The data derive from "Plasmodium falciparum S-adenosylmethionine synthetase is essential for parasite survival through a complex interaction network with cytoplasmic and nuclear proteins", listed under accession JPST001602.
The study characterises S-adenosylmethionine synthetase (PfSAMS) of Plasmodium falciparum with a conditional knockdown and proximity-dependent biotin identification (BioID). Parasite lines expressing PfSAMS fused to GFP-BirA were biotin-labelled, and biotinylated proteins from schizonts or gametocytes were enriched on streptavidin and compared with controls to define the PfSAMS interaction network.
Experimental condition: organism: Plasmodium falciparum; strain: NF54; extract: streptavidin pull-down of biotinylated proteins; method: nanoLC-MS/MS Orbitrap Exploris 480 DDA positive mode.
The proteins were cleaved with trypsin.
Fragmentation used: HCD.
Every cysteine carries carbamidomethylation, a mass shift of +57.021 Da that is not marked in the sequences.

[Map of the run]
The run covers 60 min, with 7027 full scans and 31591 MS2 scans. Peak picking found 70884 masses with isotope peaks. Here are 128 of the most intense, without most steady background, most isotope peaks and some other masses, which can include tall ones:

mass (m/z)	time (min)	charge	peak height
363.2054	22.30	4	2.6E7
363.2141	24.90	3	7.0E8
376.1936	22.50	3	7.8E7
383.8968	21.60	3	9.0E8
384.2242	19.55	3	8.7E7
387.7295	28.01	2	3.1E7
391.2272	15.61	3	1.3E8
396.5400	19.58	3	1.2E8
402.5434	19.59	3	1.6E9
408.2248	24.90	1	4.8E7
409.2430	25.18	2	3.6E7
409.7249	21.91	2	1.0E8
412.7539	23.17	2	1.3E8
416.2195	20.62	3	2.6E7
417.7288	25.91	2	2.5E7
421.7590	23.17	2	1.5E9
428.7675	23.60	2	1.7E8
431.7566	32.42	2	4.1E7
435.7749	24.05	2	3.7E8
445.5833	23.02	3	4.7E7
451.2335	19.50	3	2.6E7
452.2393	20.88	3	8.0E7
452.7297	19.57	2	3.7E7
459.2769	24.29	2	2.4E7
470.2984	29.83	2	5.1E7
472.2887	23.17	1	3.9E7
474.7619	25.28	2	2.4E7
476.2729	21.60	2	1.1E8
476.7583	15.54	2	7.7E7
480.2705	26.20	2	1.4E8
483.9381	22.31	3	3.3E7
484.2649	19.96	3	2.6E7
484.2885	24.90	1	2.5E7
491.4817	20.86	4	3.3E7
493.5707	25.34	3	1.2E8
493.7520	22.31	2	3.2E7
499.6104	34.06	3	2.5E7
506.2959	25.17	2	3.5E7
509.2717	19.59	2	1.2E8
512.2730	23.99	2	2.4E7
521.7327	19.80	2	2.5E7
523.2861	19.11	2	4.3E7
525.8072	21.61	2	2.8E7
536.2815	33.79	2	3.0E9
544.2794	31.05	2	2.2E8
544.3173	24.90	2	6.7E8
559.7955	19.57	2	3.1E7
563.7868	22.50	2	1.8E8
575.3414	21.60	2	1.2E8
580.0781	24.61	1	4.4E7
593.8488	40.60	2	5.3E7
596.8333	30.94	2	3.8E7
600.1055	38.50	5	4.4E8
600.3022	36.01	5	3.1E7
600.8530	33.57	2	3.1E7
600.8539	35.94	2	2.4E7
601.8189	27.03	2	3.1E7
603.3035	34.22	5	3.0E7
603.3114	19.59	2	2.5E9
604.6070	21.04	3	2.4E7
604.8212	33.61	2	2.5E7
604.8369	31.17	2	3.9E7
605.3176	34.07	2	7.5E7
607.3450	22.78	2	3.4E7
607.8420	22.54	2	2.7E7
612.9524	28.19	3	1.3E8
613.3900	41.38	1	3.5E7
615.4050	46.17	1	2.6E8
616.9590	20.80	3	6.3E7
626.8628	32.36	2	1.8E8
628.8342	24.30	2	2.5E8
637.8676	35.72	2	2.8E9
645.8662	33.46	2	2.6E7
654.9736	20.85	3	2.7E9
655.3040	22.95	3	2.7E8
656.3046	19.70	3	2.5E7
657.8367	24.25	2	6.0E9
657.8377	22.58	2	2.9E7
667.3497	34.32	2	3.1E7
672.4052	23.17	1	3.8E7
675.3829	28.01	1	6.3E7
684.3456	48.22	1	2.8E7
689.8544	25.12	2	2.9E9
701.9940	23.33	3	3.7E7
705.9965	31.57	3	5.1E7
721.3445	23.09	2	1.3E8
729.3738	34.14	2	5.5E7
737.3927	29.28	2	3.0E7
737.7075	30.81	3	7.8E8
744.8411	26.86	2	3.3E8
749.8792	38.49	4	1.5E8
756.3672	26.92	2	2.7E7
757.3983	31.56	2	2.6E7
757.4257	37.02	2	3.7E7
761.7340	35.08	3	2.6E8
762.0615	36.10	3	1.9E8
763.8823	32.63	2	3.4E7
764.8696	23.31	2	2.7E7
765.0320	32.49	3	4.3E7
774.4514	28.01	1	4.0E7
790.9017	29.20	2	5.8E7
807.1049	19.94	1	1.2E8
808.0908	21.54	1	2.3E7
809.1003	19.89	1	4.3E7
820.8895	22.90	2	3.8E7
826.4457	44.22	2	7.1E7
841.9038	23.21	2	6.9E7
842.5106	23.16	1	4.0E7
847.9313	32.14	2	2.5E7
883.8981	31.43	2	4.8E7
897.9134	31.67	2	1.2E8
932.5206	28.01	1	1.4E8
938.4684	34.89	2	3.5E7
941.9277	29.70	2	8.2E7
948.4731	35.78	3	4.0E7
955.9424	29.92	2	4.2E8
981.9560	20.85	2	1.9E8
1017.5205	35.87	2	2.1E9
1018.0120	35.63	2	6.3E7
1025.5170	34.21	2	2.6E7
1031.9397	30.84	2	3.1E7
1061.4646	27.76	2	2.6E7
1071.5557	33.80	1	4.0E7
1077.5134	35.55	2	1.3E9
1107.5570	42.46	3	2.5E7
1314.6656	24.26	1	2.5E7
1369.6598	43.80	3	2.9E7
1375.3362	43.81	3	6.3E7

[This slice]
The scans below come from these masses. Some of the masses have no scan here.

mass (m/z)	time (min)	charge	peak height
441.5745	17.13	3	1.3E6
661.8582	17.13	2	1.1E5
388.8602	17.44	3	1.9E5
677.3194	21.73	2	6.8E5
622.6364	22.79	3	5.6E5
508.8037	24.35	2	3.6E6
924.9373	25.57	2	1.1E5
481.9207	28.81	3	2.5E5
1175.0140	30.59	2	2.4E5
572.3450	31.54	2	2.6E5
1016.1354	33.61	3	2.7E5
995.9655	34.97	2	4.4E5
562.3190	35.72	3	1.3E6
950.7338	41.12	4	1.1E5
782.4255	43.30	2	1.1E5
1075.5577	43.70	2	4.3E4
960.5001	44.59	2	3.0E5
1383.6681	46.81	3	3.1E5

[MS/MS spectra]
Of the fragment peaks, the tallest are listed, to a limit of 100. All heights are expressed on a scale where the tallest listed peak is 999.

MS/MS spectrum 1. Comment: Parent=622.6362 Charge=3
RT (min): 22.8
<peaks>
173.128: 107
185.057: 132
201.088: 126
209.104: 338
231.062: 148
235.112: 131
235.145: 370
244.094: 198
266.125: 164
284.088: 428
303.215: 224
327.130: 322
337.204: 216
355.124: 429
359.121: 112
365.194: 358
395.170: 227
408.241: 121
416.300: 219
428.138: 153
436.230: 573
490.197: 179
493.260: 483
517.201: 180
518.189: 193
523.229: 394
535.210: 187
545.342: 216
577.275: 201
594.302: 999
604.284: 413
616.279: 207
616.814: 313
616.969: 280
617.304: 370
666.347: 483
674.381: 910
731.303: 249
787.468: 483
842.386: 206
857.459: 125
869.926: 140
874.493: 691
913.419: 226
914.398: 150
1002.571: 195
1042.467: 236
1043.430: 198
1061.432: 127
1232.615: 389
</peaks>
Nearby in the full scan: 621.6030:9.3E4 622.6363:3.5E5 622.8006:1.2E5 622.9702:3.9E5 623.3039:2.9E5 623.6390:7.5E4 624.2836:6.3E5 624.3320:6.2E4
Marked peaks: int. DD at 231.062 | int. DQ at 244.094 | b3-NH3 at 284.088 | y2 at 303.215 | b4-NH3 at 355.124 | int. DDQ at 359.121 | y3 at 416.300 | b5-H2O at 517.201 | b5-NH3 at 518.189 | b5 at 535.210 | y4 at 545.342 | b6-H2O at 616.279 | y10(2+) at 616.814 | y11(2+) at 666.347 | y5 at 674.381 | b7-H2O at 731.303 | y6 at 787.468 | y7 at 874.493 | y8 at 1002.571 | b10-H2O at 1061.432 | y10 at 1232.615
Sequences that fit: {"QGDAYVDDQSIEEIRK": 0.99}

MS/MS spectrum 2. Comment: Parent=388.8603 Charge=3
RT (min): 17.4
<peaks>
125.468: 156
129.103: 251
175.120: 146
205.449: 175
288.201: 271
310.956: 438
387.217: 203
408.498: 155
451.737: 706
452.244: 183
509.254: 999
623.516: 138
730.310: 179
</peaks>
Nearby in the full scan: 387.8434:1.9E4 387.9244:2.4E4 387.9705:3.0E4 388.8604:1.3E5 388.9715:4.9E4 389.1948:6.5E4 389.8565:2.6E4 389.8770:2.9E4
Marked peaks: y1 at 175.120 | y2 at 288.201 | y6(2+) at 387.217 | y7(2+) at 451.737 | y8(2+) at 509.254 | b6-H2O at 730.310
Sequences that fit: {"FDEAREELR": 0.98}

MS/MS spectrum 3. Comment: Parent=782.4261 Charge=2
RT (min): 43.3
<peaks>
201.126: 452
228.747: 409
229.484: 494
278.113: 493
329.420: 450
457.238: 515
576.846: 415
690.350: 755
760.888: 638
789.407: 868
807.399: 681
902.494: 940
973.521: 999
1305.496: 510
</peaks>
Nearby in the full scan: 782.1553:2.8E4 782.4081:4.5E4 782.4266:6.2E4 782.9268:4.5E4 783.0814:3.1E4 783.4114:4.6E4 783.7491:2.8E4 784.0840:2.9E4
Marked peaks: b2 at 278.113 | y6 at 690.350 | y7 at 789.407 | y8 at 902.494 | y9 at 973.521
Sequences that fit: {"YNSLLALVLEGDTR": 0.90}

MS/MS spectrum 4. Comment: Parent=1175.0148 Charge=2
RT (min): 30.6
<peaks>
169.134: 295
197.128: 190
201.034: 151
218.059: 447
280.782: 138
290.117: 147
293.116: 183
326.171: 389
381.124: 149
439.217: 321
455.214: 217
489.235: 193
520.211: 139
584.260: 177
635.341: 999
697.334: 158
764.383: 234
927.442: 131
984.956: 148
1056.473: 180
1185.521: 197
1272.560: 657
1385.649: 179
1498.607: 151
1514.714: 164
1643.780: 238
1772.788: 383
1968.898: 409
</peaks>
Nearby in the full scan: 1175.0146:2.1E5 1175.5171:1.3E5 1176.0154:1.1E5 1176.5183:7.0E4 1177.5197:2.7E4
Marked peaks: int. PV-CO at 169.134 | int. PV at 197.128 | b2 at 218.059 | int. EY at 293.116 | int. PVE at 326.171 | b3 at 381.124 | y3 at 439.217 | int. PVEE at 455.214 | int. YPVE at 489.235 | y9-H2O(2+) at 584.260 | y5 at 635.341 | y6 at 764.383 | y7 at 927.442 | y16(2+) at 984.956 | y8 at 1056.473 | y9 at 1185.521 | y10 at 1272.560 | y11 at 1385.649 | y12 at 1514.714 | y14 at 1772.788 | y16 at 1968.898
Sequences that fit: {"GCYPVEEEISEEYEPVYEK": 0.99}

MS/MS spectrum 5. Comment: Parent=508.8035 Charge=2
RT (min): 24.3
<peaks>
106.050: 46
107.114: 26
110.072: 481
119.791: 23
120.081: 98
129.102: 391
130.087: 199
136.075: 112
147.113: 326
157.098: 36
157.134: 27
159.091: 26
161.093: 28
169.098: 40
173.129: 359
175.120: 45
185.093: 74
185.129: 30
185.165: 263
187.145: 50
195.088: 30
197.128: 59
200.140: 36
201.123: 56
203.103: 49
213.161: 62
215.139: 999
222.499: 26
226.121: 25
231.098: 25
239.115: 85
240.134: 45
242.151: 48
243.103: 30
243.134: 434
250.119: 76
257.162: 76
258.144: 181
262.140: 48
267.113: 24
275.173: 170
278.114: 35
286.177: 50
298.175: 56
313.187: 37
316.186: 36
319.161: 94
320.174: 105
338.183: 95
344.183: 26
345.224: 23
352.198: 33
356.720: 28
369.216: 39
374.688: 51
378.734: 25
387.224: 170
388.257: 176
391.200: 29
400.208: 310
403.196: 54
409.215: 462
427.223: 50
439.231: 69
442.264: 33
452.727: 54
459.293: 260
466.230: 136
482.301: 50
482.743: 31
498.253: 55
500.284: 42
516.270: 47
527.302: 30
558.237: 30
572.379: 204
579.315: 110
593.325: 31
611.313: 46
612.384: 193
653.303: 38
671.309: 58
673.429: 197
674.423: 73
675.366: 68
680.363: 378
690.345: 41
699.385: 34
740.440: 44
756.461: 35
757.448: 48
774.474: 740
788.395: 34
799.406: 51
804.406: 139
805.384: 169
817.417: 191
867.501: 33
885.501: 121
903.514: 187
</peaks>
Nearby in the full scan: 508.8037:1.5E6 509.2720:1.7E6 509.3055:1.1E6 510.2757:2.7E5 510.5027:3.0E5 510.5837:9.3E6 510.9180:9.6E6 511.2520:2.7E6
Marked peaks: y1-H2O at 129.102 | y1-NH3 at 130.087 | y1 at 147.113 | a2 at 215.139 | b2 at 243.134 | y2-H2O at 257.162 | y2-NH3 at 258.144 | y2 at 275.173 | int. TLA at 286.177 | int. ALQ at 313.187 | a3 at 316.186 | b3 at 344.183 | y7-H2O(2+) at 378.734 | int. TTLA at 387.224 | y3 at 388.257 | b4-H2O at 427.223 | y4-NH3 at 442.264 | y4 at 459.293 | y5 at 572.379 | y6 at 673.429 | y7-H2O at 756.461 | y7-NH3 at 757.448 | y7 at 774.474 | y8-H2O at 885.501 | y8 at 903.514
Sequences that fit: {"LETTLALQK": 0.99}
Another precursor seems to contribute: SLHTLFGDK/2 at m/z 509.27, with b2 at 201.123 | y2 at 262.140 | y3 at 319.161 | b3 at 338.183 | b4 at 439.231 | y4 at 466.230 | y5 at 579.315 | y6 at 680.363 | b6 at 699.385 | y7 at 817.417

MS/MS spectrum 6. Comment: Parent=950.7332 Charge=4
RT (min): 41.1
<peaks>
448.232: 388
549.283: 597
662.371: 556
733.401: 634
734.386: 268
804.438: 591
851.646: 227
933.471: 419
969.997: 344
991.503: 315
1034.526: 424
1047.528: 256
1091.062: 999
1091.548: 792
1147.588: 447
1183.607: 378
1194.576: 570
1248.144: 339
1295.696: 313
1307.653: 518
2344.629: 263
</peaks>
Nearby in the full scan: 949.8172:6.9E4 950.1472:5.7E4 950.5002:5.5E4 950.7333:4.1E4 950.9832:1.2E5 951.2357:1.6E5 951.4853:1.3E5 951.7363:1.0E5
Marked peaks: y3 at 448.232 | y4 at 549.283 | y5 at 662.371 | y6 at 733.401 | y7 at 804.438 | y8 at 933.471 | y9 at 1034.526 | b21(2+) at 1091.062 | b22(2+) at 1147.588 | y10 at 1194.576 | y11 at 1307.653
Sequences that fit: {"LSPDVKLEELASNTHGFVGADLAQLCTEAALTCIR": 0.90}

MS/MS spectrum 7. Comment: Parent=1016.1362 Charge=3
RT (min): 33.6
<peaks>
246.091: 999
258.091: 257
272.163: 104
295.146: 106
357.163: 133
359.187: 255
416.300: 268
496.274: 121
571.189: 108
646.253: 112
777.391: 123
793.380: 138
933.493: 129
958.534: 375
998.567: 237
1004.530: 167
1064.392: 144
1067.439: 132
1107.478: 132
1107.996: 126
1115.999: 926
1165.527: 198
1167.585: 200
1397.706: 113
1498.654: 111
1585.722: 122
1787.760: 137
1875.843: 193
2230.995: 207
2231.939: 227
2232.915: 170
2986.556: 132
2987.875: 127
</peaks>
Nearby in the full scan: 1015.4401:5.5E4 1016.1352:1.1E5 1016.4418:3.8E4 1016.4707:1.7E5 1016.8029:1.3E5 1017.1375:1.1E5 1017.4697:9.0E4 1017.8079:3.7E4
Marked peaks: b2 at 246.091 | int. PC at 258.091 | int. TGI at 272.163 | int. VPC at 357.163 | y3 at 416.300 | int. PCVSSD at 646.253 | y7 at 933.493 | y8 at 1004.530 | y18(2+) at 1067.439 | y19-NH3(2+) at 1107.478 | y19(2+) at 1115.999 | y20(2+) at 1165.527 | y9 at 1167.585 | y12 at 1498.654 | y13 at 1585.722 | y15 at 1787.760 | y19 at 2230.995
Sequences that fit: {"MNISTGIVPCVSSDSTDDYACLEDIRK": 0.90}

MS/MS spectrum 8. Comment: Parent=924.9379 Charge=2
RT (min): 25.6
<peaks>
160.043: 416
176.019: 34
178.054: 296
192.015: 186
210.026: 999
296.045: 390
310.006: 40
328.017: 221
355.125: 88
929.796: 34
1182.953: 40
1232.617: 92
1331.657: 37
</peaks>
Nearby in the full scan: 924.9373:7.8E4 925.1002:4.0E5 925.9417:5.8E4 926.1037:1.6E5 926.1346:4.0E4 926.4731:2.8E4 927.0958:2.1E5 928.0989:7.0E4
Marked peaks: b4 at 355.125 | y10 at 1232.617 | y11 at 1331.657
Sequences that fit: {"(-17.03)-QGDAYVDDQSIEEIRK": 0.60}

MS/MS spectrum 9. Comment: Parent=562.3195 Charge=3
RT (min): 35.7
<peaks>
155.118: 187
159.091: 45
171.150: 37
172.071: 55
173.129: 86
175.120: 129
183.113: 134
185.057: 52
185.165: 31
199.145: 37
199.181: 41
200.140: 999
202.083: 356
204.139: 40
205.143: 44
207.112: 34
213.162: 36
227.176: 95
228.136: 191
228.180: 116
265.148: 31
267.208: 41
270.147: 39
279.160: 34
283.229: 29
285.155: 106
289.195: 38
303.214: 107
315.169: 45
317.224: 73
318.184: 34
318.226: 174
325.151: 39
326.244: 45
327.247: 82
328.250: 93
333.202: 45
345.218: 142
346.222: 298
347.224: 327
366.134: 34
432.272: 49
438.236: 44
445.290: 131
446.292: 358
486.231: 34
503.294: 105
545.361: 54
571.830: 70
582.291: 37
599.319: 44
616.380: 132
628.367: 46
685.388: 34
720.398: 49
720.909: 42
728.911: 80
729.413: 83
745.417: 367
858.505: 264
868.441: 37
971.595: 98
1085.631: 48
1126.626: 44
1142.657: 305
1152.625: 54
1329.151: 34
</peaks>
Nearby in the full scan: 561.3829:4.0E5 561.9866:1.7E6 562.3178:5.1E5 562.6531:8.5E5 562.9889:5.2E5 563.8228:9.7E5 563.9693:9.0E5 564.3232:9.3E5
Marked peaks: int. GN at 172.071 | y1 at 175.120 | int. LI-CO at 199.181 | a2 at 200.140 | int. SN at 202.083 | int. LI at 227.176 | b2 at 228.136 | int. NIG at 285.155 | y2 at 303.214 | b3 at 315.169 | y4 at 503.294 | y10(2+) at 571.830 | b6-NH3 at 582.291 | b6 at 599.319 | y5 at 616.380 | y11(2+) at 628.367 | y12(2+) at 685.388 | y13-NH3(2+) at 720.398 | y13(2+) at 728.911 | y13(2+) isotope at 729.413 | y6 at 745.417 | y7 at 858.505 | y8 at 971.595 | y9 at 1085.631 | y10 at 1142.657
Sequences that fit: {"NISNIGNLIEIAEKR at M+1": 0.99}

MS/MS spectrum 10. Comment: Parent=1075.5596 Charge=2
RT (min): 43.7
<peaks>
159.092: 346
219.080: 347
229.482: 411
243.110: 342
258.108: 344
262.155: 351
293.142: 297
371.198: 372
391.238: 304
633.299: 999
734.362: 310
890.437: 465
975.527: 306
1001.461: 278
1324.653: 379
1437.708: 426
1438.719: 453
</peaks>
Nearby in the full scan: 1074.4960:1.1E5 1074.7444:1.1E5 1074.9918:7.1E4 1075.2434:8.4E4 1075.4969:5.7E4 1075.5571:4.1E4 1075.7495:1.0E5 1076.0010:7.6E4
Marked peaks: b2 at 258.108 | b3 at 371.198 | y3 at 391.238 | y6 at 734.362 | y8 at 975.527 | y11 at 1324.653 | y12 at 1437.708 | y12 isotope at 1438.719
Sequences that fit: {"QEIQTILDYAQIDDLPFK": 0.90}

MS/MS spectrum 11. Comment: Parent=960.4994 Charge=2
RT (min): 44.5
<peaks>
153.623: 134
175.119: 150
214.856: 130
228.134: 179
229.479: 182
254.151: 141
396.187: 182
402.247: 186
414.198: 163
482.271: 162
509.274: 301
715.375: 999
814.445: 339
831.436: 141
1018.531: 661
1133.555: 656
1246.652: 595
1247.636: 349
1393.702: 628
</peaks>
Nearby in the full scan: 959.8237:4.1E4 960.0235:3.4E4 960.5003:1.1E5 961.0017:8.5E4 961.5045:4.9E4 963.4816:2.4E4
Marked peaks: y1 at 175.119 | int. IN at 228.134 | b4-H2O at 396.187 | y3 at 402.247 | b4 at 414.198 | b5-H2O at 509.274 | y6 at 715.375 | y7 at 814.445 | y9 at 1018.531 | y10 at 1133.555 | y11 at 1246.652 | y12 at 1393.702
Sequences that fit: {"EGINIFLDGFVPTDNLR": 0.99}

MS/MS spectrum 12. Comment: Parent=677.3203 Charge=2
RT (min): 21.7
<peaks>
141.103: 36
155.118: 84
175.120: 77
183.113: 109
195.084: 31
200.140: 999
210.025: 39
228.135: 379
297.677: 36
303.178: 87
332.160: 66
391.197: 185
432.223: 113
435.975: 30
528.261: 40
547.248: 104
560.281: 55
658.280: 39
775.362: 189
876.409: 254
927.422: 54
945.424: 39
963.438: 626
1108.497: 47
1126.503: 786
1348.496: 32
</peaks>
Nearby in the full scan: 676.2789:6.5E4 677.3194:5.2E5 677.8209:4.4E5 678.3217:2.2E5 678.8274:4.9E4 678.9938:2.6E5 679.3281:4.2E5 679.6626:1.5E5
Marked peaks: y1 at 175.120 | a2 at 200.140 | b2 at 228.135 | y2 at 303.178 | b3 at 391.197 | y3 at 432.223 | y4 at 547.248 | y5-H2O at 658.280 | y6 at 775.362 | y7 at 876.409 | y8-H2O at 945.424 | y8 at 963.438 | y9-H2O at 1108.497 | y9 at 1126.503
Sequences that fit: {"NLYSTVEDEQR": 0.99}

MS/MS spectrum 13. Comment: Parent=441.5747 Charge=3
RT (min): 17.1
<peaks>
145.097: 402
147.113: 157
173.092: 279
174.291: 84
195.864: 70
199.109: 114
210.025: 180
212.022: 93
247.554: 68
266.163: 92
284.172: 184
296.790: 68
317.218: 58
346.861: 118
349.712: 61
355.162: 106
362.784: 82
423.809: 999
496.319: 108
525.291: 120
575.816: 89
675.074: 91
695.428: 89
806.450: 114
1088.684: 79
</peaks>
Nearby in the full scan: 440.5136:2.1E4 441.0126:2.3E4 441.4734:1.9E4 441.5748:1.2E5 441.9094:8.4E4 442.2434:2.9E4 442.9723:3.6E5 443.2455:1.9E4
Marked peaks: a2 at 145.097 | y1 at 147.113 | b2 at 173.092 | y2-H2O at 266.163 | y2 at 284.172 | int. PEQ at 355.162 | y4 at 496.319 | y9(2+) at 525.291 | y10(2+) at 575.816 | y6 at 695.428 | y7-NH3 at 806.450
Sequences that fit: {"TATPEQAQLVHK": 0.99}

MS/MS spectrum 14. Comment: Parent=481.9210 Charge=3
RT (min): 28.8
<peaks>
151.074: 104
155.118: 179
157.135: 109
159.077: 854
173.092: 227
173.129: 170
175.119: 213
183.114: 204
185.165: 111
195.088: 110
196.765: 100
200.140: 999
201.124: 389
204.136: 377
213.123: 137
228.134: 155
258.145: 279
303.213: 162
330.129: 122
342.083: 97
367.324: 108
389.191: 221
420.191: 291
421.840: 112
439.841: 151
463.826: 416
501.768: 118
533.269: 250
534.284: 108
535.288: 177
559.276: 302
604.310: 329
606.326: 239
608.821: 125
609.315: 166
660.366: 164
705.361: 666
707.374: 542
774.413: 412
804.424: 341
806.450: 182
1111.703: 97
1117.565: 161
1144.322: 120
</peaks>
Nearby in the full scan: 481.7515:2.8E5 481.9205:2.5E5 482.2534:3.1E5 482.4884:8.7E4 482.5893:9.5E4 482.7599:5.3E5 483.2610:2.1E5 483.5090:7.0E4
Marked peaks: y1 at 175.119 | a2 at 200.140 | b2 at 228.134 | y2 at 303.213 | int. VDD at 330.129 | y8(2+) at 501.768 | y9(2+) at 559.276 | y10(2+) at 608.821 | y5 at 660.366 | y6 at 774.413 | y9 at 1117.565
Sequences that fit: {"NIVDDINDEIKR": 0.99}

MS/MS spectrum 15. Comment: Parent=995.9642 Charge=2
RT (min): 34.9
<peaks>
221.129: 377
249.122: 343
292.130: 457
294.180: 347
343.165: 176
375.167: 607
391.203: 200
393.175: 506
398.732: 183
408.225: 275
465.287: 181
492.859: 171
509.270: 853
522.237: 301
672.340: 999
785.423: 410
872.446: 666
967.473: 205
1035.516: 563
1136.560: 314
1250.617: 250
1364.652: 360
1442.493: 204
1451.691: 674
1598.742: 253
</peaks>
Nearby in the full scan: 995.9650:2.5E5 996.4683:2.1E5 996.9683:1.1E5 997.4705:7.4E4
Marked peaks: int. FT-CO at 221.129 | int. FT at 249.122 | b3 at 292.130 | y2 at 294.180 | b4-H2O at 375.167 | y3-NH3 at 391.203 | b4 at 393.175 | y3 at 408.225 | y4 at 509.270 | b5-H2O at 522.237 | y5 at 672.340 | y6 at 785.423 | y7 at 872.446 | y8 at 1035.516 | y9 at 1136.560 | y10 at 1250.617 | y11 at 1364.652 | y12 at 1451.691 | y13 at 1598.742
Sequences that fit: {"SGFTFSNNTYSIYTNFK": 0.99}

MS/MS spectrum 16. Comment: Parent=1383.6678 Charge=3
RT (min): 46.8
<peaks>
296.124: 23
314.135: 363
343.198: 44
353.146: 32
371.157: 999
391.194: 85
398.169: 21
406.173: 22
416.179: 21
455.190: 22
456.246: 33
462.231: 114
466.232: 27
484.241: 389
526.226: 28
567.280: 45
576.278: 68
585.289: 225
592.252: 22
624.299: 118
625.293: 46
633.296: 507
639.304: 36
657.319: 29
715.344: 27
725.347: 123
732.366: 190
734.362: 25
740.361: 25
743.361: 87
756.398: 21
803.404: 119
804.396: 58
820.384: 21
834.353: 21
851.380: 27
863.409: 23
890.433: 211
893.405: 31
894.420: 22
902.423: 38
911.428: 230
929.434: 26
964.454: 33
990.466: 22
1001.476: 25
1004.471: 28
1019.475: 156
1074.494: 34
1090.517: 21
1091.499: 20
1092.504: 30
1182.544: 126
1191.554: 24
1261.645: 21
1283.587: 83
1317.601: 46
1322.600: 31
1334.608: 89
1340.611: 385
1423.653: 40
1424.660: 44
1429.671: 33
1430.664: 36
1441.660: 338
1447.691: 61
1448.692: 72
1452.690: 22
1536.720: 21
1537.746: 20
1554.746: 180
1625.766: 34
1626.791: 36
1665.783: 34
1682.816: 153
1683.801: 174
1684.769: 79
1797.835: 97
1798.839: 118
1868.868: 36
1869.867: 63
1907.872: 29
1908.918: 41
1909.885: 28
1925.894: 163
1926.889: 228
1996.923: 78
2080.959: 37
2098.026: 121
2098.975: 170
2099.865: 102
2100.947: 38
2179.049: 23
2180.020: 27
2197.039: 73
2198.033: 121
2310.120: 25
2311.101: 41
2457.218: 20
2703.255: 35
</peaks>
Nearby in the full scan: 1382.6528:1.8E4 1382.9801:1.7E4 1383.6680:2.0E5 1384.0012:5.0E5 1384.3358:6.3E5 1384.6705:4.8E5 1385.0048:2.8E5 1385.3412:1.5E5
Marked peaks: int. NVSD at 416.179 | y14-H2O(2+) at 890.433 | y18-NH3(2+) at 1090.517 | y10-H2O at 1322.600 | y10 at 1340.611 | y11-H2O at 1423.653 | y11-NH3 at 1424.660 | y11 at 1441.660 | y12-H2O at 1536.720 | y12-NH3 at 1537.746 | y12 at 1554.746 | y13-NH3 at 1665.783 | y13 at 1682.816 | y14 at 1797.835 | y14 isotope at 1798.839 | y17-NH3 at 2080.959 | y17 at 2098.026 | y18-H2O at 2179.049 | y18-NH3 at 2180.020 | y18 at 2197.039 | y18 isotope at 2198.033
Sequences that fit: {"LGHCPDPVLVNGEFSSSGPVNVSDKITFMCNDHYILK at M+2": 0.40, "LGHCPDPVLVN(+0.98)GEFSSSGPVNVSDKITFMCNDHYILK at M+1": 0.20}

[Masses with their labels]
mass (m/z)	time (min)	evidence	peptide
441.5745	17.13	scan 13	TATPEQAQLVHK
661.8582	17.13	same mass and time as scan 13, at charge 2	TATPEQAQLVHK
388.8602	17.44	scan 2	FDEAREELR
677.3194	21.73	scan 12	NLYSTVEDEQR
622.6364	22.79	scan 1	QGDAYVDDQSIEEIRK
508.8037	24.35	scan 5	LETTLALQK
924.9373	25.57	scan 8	(-17.03)-QGDAYVDDQSIEEIRK (uncertain)
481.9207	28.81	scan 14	NIVDDINDEIKR
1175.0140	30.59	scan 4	GCYPVEEEISEEYEPVYEK
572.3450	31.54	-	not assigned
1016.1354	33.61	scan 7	MNISTGIVPCVSSDSTDDYACLEDIRK
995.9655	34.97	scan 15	SGFTFSNNTYSIYTNFK
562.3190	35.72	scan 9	NISNIGNLIEIAEKR at M+1
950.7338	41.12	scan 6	LSPDVKLEELASNTHGFVGADLAQLCTEAALTCIR
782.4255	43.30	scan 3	YNSLLALVLEGDTR
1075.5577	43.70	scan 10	QEIQTILDYAQIDDLPFK
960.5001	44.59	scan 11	EGINIFLDGFVPTDNLR
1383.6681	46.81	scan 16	LGHCPDPVLVNGEFSSSGPVNVSDKITFMCNDHYILK at M+2 (only a guess)